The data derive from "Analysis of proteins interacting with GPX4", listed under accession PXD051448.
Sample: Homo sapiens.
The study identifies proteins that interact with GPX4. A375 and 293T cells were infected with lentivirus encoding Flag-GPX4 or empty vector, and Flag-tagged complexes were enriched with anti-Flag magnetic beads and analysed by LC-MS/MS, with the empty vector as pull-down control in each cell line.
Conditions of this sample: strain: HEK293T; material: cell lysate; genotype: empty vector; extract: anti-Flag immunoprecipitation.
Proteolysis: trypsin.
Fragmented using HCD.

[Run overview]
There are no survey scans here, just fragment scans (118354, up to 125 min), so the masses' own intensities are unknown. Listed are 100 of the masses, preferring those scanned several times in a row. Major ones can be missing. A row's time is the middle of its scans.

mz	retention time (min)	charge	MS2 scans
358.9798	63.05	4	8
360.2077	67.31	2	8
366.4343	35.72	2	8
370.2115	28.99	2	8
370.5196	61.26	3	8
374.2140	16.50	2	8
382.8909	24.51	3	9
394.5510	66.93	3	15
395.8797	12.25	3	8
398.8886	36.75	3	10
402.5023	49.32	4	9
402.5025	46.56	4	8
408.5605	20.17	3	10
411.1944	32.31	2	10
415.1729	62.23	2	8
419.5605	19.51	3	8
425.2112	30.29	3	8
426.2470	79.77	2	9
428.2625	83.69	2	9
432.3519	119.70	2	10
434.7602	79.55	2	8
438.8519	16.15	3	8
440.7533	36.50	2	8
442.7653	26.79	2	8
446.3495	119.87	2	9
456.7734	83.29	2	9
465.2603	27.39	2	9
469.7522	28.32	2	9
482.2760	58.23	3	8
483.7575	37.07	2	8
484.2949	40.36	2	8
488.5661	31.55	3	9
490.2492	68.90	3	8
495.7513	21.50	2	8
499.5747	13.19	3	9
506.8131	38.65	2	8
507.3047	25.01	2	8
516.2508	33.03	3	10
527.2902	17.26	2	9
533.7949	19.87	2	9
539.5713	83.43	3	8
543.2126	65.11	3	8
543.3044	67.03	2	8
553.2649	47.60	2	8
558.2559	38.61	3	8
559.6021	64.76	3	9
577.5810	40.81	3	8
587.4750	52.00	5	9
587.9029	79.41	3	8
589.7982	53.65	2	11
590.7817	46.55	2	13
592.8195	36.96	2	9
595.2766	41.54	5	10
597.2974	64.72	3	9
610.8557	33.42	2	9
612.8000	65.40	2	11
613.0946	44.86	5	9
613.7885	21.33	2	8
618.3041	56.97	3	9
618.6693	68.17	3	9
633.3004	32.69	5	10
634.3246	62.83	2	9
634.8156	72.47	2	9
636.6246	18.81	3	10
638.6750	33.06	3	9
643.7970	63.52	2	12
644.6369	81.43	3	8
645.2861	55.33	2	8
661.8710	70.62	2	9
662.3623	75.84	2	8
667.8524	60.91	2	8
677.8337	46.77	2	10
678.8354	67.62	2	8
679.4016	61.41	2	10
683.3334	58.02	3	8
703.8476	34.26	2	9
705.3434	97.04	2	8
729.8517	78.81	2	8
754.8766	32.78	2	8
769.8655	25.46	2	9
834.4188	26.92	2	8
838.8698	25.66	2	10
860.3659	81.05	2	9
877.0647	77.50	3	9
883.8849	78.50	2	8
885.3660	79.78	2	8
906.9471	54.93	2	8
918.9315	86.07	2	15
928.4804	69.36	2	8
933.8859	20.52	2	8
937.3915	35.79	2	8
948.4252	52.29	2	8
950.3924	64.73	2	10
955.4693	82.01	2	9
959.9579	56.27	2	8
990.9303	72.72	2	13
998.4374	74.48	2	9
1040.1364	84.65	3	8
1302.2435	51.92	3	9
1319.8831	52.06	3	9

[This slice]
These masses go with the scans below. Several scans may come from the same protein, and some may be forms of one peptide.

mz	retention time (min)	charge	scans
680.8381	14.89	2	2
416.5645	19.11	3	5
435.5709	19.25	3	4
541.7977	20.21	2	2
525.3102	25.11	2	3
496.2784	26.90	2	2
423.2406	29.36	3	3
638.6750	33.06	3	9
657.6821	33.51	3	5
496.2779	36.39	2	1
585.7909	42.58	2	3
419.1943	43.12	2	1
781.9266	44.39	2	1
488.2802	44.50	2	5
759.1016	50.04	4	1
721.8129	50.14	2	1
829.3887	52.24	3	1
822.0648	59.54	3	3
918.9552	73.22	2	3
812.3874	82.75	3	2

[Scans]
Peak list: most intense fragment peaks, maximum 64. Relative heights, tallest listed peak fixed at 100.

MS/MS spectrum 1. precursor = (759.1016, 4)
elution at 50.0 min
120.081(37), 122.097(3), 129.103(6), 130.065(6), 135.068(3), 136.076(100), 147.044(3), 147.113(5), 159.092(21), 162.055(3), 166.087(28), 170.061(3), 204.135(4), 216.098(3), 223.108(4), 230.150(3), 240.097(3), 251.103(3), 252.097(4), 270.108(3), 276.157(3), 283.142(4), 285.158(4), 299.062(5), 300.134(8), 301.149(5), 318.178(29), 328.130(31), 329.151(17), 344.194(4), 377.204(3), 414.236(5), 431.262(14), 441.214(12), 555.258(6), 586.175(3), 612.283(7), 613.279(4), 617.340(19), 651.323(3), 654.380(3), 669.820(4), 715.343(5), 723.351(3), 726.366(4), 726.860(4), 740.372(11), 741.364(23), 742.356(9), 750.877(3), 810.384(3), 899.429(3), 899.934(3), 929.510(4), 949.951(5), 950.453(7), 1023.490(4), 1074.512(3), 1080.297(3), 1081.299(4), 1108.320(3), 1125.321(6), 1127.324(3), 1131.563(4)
Potential peptides:
  KSNWEAGNTFTC(+57.02)SVLHEGLHNHHTEK (highly likely, 90%)
What each peak is: 120.08 [imm(F)]; 159.09 [imm(W)]; 950.45 [y16²⁺ iso1]; 129.10 [y1-H2O]; 147.11 [y1]; 949.95 [y16²⁺]; 1023.49 [y17²⁺]; 726.37 [y12²⁺]; 669.82 [y11²⁺]; 899.93 [y15²⁺ iso1]; 377.20 [y3]; 651.32 [y5]; 276.16 [y2]; 899.43 [y15²⁺]

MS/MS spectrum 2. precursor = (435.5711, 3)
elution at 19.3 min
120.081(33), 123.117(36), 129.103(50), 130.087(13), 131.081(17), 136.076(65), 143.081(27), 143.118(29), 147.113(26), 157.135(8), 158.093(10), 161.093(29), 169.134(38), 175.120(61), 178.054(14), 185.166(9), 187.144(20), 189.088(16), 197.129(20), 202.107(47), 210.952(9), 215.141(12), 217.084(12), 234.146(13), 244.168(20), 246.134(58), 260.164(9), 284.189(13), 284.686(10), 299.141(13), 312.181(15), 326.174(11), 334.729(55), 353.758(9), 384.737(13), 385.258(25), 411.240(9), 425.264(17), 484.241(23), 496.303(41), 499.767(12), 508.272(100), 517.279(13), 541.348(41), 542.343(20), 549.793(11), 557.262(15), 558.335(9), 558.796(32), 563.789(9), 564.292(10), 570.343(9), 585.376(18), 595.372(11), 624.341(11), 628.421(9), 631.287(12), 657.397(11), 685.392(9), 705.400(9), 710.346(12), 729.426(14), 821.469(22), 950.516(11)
Potential peptides:
  (+57.02)-TPVEPEVAIHR (more likely than not, 70%)
What each peak is: 175.12 [y1]; 496.30 [y4]; 484.24 [b4]; 821.47 [y7]; 131.08 [a1]; 425.26 [y3]; 312.18 [y2]; 710.35 [b6]; 595.37 [y5]; 950.52 [y8]; 158.09 [y1-NH3]; 411.24 [y7²⁺]

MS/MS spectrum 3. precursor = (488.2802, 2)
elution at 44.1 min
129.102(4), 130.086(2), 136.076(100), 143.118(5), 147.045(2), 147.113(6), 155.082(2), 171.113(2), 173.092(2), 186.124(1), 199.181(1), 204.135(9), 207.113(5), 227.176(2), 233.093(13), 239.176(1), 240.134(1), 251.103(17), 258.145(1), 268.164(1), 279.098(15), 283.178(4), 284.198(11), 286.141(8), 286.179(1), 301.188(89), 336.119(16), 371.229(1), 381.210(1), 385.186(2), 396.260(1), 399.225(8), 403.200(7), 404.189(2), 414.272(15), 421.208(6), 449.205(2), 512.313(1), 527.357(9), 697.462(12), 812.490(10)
Potential peptides:
  YDGIILPGK (almost certain, 99%)
What each peak is: 136.08 [imm(Y)]; 301.19 [y3]; 251.10 [a2]; 336.12 [b3]; 279.10 [b2]; 414.27 [y4]; 697.46 [y7]; 284.20 [int GII]; 812.49 [y8]; 204.14 [y2]; 527.36 [y5]; 286.14 [int DGI]; 399.23 [int DGII]; 147.11 [y1]; 421.21 [a4]; 143.12 [int GI-CO]; 283.18 [y3-H2O]; 129.10 [y1-H2O]; 449.21 [b4]; 130.09 [y1-NH3]; 227.18 [int II]; 155.08 [int PG]; 171.11 [int GI]; 199.18 [int II-CO]; 396.26 [y4-H2O]; 186.12 [y2-H2O]; 268.16 [int LPG]

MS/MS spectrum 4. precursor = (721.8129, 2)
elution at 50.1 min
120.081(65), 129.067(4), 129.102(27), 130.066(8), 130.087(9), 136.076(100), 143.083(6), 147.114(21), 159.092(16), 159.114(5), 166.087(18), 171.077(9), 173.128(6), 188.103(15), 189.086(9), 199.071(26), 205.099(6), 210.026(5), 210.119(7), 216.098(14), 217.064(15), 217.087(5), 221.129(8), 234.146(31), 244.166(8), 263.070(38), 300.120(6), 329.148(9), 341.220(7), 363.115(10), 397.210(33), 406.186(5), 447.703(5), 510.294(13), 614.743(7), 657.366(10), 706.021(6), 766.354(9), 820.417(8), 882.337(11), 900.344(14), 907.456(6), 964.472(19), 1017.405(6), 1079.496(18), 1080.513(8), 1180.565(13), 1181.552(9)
Potential peptides:
  M(+15.99)DTDGSYFLYSK (almost certain, 99%)
What each peak is: 136.08 [imm(Y)]; 120.08 [imm(F)]; 263.07 [b2]; 397.21 [y3]; 234.15 [y2]; 129.10 [y1-H2O]; 199.07 [b2-CH4SO]; 147.11 [y1]; 964.47 [y8]; 1079.50 [y9]; 510.29 [y4]; 1180.57 [y10]; 657.37 [y5]; 130.09 [y1-NH3]; 820.42 [y6]; 907.46 [y7]; 300.12 [b3-CH4SO]

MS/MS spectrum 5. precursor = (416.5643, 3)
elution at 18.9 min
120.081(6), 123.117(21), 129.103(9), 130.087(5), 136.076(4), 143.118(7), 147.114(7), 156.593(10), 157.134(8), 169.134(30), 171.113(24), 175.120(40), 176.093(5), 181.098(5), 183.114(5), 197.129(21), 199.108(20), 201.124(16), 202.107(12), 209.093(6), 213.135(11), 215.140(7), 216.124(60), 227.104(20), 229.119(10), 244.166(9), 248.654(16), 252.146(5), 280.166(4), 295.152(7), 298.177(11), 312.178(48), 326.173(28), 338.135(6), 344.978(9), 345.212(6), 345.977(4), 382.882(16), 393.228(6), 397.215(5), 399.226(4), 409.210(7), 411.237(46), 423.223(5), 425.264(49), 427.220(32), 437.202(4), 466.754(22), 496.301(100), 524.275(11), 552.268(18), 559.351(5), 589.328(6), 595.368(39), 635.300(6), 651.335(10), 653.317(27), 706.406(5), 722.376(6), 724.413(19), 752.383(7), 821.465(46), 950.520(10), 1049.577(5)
Potential peptides:
  TPVEPEVAIHR (almost certain, 99%)
What each peak is: 496.30 [y4]; 425.26 [y3]; 312.18 [y2]; 411.24 [y7²⁺]; 821.47 [y7]; 175.12 [y1]; 595.37 [y5]; 427.22 [b4]; 169.13 [int PV-CO]; 326.17 [int PVE]; 653.32 [b6]; 171.11 [a2]; 466.75 [y8-H2O²⁺]; 197.13 [int PV]; 199.11 [b2]; 227.10 [int EP]; 724.41 [y6]; 552.27 [int PVEPE]; 201.12 [int VE-CO]; 382.88 [y10³⁺]; 248.65 [y4²⁺]; 524.28 [b5]; 298.18 [b3]; 213.14 [y3²⁺]; 651.34 [int PVEPEV]; 156.59 [y2²⁺]; 229.12 [int VE]; 295.15 [y2-NH3]; 409.21 [b4-H2O]; 752.38 [b7]; 209.09 [int EP-H2O]; 635.30 [b6-H2O]; 181.10 [b2-H2O]; 423.22 [int PVEP]; 1049.58 [y9]; 706.41 [y6-H2O]; 280.17 [b3-H2O]; 399.23 [a4]

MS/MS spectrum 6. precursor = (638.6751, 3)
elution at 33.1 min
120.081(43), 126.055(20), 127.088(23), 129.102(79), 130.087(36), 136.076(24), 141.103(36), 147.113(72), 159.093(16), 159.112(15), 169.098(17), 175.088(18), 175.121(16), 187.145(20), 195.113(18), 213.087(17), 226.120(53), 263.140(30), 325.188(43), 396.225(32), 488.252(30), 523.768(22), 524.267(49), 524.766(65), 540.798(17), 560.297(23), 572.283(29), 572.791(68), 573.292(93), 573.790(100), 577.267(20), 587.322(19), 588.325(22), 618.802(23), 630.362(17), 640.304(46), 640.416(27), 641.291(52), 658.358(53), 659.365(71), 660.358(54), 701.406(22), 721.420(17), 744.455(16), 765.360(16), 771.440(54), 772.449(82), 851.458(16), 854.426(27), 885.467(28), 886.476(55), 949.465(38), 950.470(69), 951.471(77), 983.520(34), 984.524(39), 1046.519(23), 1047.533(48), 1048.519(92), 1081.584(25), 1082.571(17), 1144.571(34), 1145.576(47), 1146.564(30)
Potential peptides:
  APQVYVLPPPAEEM(+15.99)TKK (about even, 40%)
What each peak is: 129.10 [y1-H2O]; 147.11 [y1]; 771.44 [b7]; 658.36 [b6]; 949.47 [y8]; 130.09 [y1-NH3]; 141.10 [a2]; 396.23 [b4]; 572.28 [y10²⁺]; 885.47 [y8-CH4SO]; 136.08 [imm(Y)]; 1046.52 [y9]; 523.77 [y9²⁺]; 169.10 [b2]; 630.36 [a6]; 851.46 [b8-NH3]

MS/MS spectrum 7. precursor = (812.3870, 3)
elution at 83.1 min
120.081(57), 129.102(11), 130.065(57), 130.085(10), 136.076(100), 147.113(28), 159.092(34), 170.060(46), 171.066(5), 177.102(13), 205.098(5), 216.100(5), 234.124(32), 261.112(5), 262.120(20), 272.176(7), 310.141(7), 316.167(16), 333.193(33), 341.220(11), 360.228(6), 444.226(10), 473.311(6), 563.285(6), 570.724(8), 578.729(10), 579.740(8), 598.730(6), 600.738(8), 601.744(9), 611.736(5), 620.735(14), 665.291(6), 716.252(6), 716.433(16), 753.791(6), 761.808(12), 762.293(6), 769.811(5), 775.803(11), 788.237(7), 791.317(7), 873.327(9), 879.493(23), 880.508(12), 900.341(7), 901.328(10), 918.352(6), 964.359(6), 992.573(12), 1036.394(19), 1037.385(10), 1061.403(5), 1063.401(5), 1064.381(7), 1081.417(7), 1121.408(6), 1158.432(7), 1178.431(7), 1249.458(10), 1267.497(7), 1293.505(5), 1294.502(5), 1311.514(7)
Potential peptides:
  NTPPTM(+15.99)DTDGSYFLYSK(+27.99)LNVK (less likely, 30%)
What each peak is: 136.08 [imm(Y)]; 120.08 [imm(F)]; 147.11 [y1]; 879.49 [y7]; 716.43 [y6]; 992.57 [y8]; 129.10 [y1-H2O]; 130.09 [y1-NH3]; 360.23 [y3]; 473.31 [y4]; 216.10 [b2]

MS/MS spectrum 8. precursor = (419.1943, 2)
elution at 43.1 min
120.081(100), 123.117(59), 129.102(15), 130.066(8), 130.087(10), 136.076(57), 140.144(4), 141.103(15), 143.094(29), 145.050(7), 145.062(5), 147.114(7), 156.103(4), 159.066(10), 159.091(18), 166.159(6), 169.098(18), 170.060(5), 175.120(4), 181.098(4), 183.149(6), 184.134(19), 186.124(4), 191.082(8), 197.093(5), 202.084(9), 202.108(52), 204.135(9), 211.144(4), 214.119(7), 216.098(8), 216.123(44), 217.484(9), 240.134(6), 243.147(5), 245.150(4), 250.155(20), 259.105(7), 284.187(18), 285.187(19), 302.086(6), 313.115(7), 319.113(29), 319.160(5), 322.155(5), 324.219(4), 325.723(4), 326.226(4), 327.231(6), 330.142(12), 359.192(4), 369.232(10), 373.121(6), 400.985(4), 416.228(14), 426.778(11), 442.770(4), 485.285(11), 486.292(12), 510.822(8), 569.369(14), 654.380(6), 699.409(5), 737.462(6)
Potential peptides:
  KGGM(+15.99)EDGK (highly likely, 90%)
What each peak is: 169.10 [b2-NH3]; 129.10 [y1-H2O]; 130.09 [y1-NH3]; 204.14 [y2]; 147.11 [y1]; 319.16 [y3]; 243.15 [b3]; 186.12 [b2]

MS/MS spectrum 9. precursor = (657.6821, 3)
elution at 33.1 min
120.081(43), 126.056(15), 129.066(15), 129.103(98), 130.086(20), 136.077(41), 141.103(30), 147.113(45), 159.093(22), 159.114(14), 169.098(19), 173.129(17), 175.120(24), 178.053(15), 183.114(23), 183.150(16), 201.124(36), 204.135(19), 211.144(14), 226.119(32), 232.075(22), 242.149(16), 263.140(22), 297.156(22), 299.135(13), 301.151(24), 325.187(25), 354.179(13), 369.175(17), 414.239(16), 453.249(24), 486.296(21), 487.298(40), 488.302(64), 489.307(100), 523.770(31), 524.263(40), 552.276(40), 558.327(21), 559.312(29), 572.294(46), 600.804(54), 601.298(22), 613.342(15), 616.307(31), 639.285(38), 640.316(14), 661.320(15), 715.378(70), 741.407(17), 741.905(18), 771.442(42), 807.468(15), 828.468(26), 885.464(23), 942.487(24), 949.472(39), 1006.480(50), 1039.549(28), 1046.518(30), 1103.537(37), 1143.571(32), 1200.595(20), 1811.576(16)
Potential peptides:
  (+57.02)-APQVYVLPPPAEEM(+15.99)TKK (more likely than not, 80%)
What each peak is: 129.10 [y1-H2O]; 715.38 [b6]; 572.29 [y10²⁺]; 147.11 [y1]; 136.08 [imm(Y)]; 949.47 [y8]; 226.12 [b2]; 1143.57 [y10]; 523.77 [y9²⁺]; 616.31 [b5]; 1046.52 [y9]; 828.47 [b7]; 325.19 [int PQV]; 453.25 [b4]; 130.09 [y1-NH3]; 129.07 [b1]; 354.18 [b3]

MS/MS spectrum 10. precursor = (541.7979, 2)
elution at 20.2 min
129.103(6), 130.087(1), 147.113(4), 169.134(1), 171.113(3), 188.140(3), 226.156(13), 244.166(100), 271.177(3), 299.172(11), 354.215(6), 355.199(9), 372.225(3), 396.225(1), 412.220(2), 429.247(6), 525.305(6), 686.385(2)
Potential peptides:
  AEPVEVVAP(+15.99)R (less likely, 35%)
What each peak is: 686.39 [y6]

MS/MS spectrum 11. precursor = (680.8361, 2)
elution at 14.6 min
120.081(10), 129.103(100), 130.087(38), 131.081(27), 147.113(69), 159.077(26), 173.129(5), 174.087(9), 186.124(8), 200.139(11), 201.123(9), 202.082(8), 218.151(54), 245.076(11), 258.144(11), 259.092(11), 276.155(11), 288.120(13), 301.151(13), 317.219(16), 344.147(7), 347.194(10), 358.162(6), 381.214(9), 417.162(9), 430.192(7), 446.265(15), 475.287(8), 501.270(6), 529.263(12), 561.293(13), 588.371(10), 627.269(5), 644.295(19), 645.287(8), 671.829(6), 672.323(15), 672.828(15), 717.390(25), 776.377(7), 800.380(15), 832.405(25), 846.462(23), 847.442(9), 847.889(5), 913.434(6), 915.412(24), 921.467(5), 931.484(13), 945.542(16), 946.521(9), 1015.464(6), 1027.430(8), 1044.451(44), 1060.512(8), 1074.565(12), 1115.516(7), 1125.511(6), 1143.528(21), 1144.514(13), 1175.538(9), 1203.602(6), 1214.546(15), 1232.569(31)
Potential peptides:
  KGDEVDGVDEVAK (almost certain, 99%)
What each peak is: 129.10 [y1-H2O]; 147.11 [y1]; 218.15 [y2]; 1044.45 [b10]; 130.09 [y1-NH3]; 1232.57 [y12]; 717.39 [y7]; 832.41 [y8]; 915.41 [b9]; 1143.53 [b11]; 644.30 [b6]; 317.22 [y3]; 672.83 [precursor-NH3²⁺ iso1]; 672.32 [precursor-NH3²⁺]; 446.27 [y4]; 800.38 [b8]; 1214.55 [b12]; 301.15 [b3]; 931.48 [y9]; 561.29 [y5]; 529.26 [b5]; 200.14 [y2-H2O]; 245.08 [int DE]; 201.12 [y2-NH3]; 1175.54 [y11]; 1027.43 [b10-NH3]; 186.12 [b2]; 1060.51 [y10]; 430.19 [b4]; 344.15 [int DEV]; 501.27 [a5]; 671.83 [precursor-H2O²⁺]; 1125.51 [b11-H2O]; 627.27 [b6-NH3]

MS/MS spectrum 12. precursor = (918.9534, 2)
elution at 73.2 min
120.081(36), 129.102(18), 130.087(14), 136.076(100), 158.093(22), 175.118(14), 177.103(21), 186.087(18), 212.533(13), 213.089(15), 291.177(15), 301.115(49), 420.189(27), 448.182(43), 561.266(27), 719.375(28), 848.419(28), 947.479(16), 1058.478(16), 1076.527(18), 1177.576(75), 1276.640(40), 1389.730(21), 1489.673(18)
Potential peptides:
  (+57.02)-GADFLVTEVENGGSLGSK (more likely than not, 70%)
What each peak is: 1177.58 [y12]; 301.12 [b3]; 448.18 [b4]; 1276.64 [y13]; 120.08 [imm(F)]; 848.42 [y9]; 719.38 [y8]; 561.27 [b5]; 420.19 [a4]; 158.09 [a2]; 1389.73 [y14]; 1076.53 [y11]; 129.10 [y1-H2O]; 186.09 [b2]; 947.48 [y10]; 130.09 [y1-NH3]

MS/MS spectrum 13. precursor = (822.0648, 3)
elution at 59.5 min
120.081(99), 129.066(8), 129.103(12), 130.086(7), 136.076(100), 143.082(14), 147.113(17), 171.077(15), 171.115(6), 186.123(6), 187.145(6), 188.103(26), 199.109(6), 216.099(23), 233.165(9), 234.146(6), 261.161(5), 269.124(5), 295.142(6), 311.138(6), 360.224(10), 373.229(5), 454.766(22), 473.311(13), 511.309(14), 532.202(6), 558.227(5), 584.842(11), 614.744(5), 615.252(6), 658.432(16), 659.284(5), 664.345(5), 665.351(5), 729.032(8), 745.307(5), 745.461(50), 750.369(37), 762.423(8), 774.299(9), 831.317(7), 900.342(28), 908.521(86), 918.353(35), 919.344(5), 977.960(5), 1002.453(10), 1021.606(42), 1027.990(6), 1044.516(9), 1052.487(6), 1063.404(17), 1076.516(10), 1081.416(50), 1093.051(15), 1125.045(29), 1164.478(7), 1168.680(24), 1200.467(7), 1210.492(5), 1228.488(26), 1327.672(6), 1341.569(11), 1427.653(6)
Potential peptides:
  NTPPTM(+15.99)DTDGSYFLYSK(+57.02)LNVK (highly likely, 90%)
What each peak is: 136.08 [imm(Y)]; 120.08 [imm(F)]; 908.52 [y7]; 745.46 [y6]; 1021.61 [y8]; 750.37 [y19³⁺]; 1125.05 [y19²⁺]; 188.10 [a2]; 1168.68 [y9]; 216.10 [b2]; 454.77 [y7²⁺]; 147.11 [y1]; 658.43 [y5]; 1093.05 [y19-CH4SO²⁺]; 511.31 [y8²⁺]; 473.31 [y4]; 129.10 [y1-H2O]; 584.84 [y9²⁺]; 360.22 [y3]; 1076.52 [y18²⁺]; 1044.52 [y18-CH4SO²⁺]; 233.17 [int FL-CO]; 130.09 [y1-NH3]; 295.14 [b3-H2O]; 171.12 [int TP-CO]; 311.14 [int YF]; 1027.99 [y17²⁺]; 199.11 [int TP]; 261.16 [int FL]; 373.23 [y6²⁺]; 558.23 [int PPTM(+15.99)D]

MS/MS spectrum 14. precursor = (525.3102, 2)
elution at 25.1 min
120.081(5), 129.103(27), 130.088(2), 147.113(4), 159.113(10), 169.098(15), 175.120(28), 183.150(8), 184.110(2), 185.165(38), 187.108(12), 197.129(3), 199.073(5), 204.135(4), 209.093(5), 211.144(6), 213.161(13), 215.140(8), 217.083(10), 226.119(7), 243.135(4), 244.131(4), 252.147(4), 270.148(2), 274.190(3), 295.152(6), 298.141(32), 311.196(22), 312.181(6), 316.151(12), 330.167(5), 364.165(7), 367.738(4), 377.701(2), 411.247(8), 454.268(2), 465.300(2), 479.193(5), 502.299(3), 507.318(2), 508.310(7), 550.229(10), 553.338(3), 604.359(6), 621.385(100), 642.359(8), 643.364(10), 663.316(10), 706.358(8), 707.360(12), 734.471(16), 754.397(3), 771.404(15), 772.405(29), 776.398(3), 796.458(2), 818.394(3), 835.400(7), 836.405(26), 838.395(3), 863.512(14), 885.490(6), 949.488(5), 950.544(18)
Potential peptides:
  VSELPIVHR (almost certain, 99%)
What each peak is: 621.39 [y5]; 185.17 [int IV-CO]; 298.14 [b3-H2O]; 175.12 [y1]; 311.20 [y5²⁺]; 950.54 [y8]; 734.47 [y6]; 169.10 [b2-H2O]; 863.51 [y7]; 213.16 [int IV]; 316.15 [b3]; 187.11 [b2]; 159.11 [a2]; 217.08 [int SE]; 411.25 [y3]; 215.14 [int EL-CO]; 183.15 [int LP-CO]; 312.18 [y2]; 295.15 [y2-NH3]; 604.36 [y5-NH3]; 211.14 [int LP]; 330.17 [int SEL]; 199.07 [int SE-H2O]; 243.14 [int EL]; 367.74 [y6²⁺]

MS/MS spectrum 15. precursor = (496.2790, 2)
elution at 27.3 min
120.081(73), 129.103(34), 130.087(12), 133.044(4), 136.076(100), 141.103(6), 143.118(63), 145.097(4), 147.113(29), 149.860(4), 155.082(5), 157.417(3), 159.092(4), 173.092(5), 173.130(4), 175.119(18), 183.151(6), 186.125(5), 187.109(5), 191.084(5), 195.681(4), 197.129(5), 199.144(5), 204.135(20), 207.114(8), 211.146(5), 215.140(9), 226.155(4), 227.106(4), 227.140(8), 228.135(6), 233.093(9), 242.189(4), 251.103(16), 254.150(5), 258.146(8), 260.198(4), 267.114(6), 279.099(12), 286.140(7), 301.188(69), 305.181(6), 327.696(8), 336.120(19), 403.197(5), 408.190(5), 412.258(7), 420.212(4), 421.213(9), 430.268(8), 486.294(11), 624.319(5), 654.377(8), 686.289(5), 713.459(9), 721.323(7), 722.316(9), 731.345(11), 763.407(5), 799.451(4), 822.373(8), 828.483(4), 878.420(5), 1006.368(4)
Potential peptides: unidentified

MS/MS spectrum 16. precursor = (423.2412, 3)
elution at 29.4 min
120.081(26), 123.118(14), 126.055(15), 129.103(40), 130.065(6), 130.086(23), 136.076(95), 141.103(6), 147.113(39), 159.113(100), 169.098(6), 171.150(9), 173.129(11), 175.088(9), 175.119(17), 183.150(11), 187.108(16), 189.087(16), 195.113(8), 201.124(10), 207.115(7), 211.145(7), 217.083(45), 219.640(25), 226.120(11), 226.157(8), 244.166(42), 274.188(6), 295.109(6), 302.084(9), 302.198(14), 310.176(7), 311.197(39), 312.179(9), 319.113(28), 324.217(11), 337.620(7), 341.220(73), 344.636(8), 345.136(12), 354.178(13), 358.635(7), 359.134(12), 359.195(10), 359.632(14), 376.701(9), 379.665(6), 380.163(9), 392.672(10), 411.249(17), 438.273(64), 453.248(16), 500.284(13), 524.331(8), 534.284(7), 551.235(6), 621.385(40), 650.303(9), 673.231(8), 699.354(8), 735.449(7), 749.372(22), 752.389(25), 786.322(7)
Potential peptides:
  (+57.02)-APQVYTIPPPK (more likely than not, 75%)
What each peak is: 136.08 [imm(Y)]; 341.22 [y3]; 438.27 [y4]; 244.17 [y2]; 129.10 [y1-H2O]; 147.11 [y1]; 219.64 [y4²⁺]; 130.09 [y1-NH3]; 453.25 [b4]; 354.18 [b3]; 226.12 [b2]; 699.35 [b6-H2O]; 226.16 [y2-H2O]

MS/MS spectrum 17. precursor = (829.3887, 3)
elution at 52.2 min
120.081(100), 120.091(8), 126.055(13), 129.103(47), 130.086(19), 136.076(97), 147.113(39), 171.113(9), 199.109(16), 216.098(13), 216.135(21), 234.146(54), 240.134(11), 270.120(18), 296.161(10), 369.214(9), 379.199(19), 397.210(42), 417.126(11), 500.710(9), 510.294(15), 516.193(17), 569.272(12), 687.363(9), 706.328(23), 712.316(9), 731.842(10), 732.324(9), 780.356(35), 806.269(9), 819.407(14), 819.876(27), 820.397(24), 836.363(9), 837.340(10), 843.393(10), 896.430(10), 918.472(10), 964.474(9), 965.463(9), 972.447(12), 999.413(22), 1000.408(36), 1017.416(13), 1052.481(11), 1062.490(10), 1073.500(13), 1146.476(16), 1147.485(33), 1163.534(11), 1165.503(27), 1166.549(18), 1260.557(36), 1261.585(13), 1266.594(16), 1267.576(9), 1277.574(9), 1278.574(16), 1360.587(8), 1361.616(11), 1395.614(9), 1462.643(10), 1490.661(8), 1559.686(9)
Potential peptides:
  KETWQQGNTFTC(+57.02)SVLHEGLHN (almost certain, 99%)
What each peak is: 120.08 [imm(F)]; 706.33 [y6]; 270.12 [y2]; 1266.59 [y11]; 819.41 [y7]; 1073.50 [b9]; 972.45 [b8]; 569.27 [y5]; 1052.48 [b18²⁺]; 240.13 [b2-H2O]; 918.47 [y8]; 843.39 [y15²⁺]; 732.32 [b12-H2O²⁺]

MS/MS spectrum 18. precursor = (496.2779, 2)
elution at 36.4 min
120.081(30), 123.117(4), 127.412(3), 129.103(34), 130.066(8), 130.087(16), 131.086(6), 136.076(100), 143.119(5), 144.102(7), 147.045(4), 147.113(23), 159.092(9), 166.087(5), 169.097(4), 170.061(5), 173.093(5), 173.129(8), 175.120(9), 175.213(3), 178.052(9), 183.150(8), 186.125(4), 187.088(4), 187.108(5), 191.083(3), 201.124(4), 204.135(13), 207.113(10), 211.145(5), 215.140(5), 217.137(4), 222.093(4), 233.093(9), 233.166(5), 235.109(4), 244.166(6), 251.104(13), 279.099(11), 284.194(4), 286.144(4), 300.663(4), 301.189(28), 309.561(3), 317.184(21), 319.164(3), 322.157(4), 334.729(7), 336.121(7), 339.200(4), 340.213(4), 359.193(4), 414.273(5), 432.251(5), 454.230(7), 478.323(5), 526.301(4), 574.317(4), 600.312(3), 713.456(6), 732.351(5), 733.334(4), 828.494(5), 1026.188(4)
Potential peptides:
  YDGIILP(+15.99)GK (less likely, 30%)
What each peak is: 136.08 [imm(Y)]; 129.10 [y1-H2O]; 147.11 [y1]; 317.18 [y3]; 130.09 [y1-NH3]; 204.14 [y2]; 251.10 [a2]; 279.10 [b2]; 336.12 [b3]; 713.46 [y7]; 828.49 [y8]; 187.11 [y2-NH3]; 286.14 [int DGI]; 186.13 [y2-H2O]

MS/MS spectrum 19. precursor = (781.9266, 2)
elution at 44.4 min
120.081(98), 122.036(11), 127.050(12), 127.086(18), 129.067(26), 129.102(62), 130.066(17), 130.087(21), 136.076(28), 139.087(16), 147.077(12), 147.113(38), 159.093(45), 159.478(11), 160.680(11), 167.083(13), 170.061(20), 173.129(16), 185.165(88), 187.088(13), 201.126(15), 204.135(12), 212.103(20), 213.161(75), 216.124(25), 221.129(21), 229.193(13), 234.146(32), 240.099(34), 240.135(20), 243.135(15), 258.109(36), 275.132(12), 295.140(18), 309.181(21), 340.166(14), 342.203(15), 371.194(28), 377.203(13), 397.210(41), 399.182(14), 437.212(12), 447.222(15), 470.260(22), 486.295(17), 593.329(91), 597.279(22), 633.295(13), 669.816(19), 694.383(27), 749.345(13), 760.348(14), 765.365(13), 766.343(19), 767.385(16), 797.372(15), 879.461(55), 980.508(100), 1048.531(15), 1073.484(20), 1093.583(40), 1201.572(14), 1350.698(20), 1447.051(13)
Potential peptides:
  VLEQLTGQTP(+15.99)VFSK (about even, 40%)
What each peak is: 980.51 [y9]; 120.08 [imm(F)]; 593.33 [y5]; 185.17 [a2]; 213.16 [b2]; 129.10 [y1-H2O]; 879.46 [y8]; 1093.58 [y10]; 147.11 [y1]; 258.11 [int EQ]; 240.10 [int EQ-H2O]; 234.15 [y2]; 371.19 [int LEQ]; 694.38 [y6]; 470.26 [b4]; 130.09 [y1-NH3]; 1350.70 [y12]; 447.22 [int P(+15.99)VFS]; 342.20 [b3]; 243.14 [int LE]

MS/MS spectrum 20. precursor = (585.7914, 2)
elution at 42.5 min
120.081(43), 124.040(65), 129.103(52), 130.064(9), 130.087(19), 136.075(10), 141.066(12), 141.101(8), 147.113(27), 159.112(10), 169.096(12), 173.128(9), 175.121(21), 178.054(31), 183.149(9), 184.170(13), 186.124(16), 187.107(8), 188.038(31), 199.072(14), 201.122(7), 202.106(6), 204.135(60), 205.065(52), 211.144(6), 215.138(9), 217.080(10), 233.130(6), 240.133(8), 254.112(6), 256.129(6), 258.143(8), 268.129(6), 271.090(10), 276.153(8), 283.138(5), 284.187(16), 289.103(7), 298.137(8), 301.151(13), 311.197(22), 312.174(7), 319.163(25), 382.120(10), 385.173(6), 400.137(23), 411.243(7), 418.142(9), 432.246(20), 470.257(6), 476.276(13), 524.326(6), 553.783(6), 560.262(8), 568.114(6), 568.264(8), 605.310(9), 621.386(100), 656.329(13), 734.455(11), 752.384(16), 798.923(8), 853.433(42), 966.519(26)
Potential peptides:
  GM(+15.99)ITFESIEK (almost certain, 99%)
What each peak is: 129.10 [y1-H2O]; 205.07 [b2]; 120.08 [imm(F)]; 853.43 [y7]; 147.11 [y1]; 966.52 [y8]; 130.09 [y1-NH3]; 752.38 [y6]; 476.28 [y4]; 141.07 [b2-CH4SO]; 605.31 [y5]; 258.14 [y2-H2O]; 276.15 [y2]

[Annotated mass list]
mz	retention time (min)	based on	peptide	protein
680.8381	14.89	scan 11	KGDEVDGVDEVAK	PARP1
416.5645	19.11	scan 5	TPVEPEVAIHR	RPS20
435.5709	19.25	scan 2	(+57.02)-TPVEPEVAIHR (uncertain)	RPS20, if the peptide is right
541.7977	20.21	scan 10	AEPVEVVAP(+15.99)R (only a guess)	PARP1, if the peptide is right
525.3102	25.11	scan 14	VSELPIVHR	-
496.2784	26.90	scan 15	no label	-
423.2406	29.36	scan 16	(+57.02)-APQVYTIPPPK (uncertain)	-
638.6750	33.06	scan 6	APQVYVLPPPAEEM(+15.99)TKK (only a guess)	-
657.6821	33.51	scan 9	(+57.02)-APQVYVLPPPAEEM(+15.99)TKK (uncertain)	-
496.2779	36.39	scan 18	YDGIILP(+15.99)GK (only a guess)	RPL11, if the peptide is right
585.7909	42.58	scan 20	GM(+15.99)ITFESIEK	PLGRKT
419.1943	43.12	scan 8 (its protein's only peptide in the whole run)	KGGM(+15.99)EDGK	DLGAP4 (rests on one peptide)
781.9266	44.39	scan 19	VLEQLTGQTP(+15.99)VFSK (only a guess)	RPL11, if the peptide is right
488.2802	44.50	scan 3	YDGIILPGK	RPL11
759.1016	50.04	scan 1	KSNWEAGNTFTC(+57.02)SVLHEGLHNHHTEK	-
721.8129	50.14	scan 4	M(+15.99)DTDGSYFLYSK	-
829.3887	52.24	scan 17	KETWQQGNTFTC(+57.02)SVLHEGLHN	-
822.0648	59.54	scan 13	NTPPTM(+15.99)DTDGSYFLYSK(+57.02)LNVK	-
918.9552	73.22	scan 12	(+57.02)-GADFLVTEVENGGSLGSK (uncertain)	PKM, if the peptide is right
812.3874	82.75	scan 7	NTPPTM(+15.99)DTDGSYFLYSK(+27.99)LNVK (only a guess)	-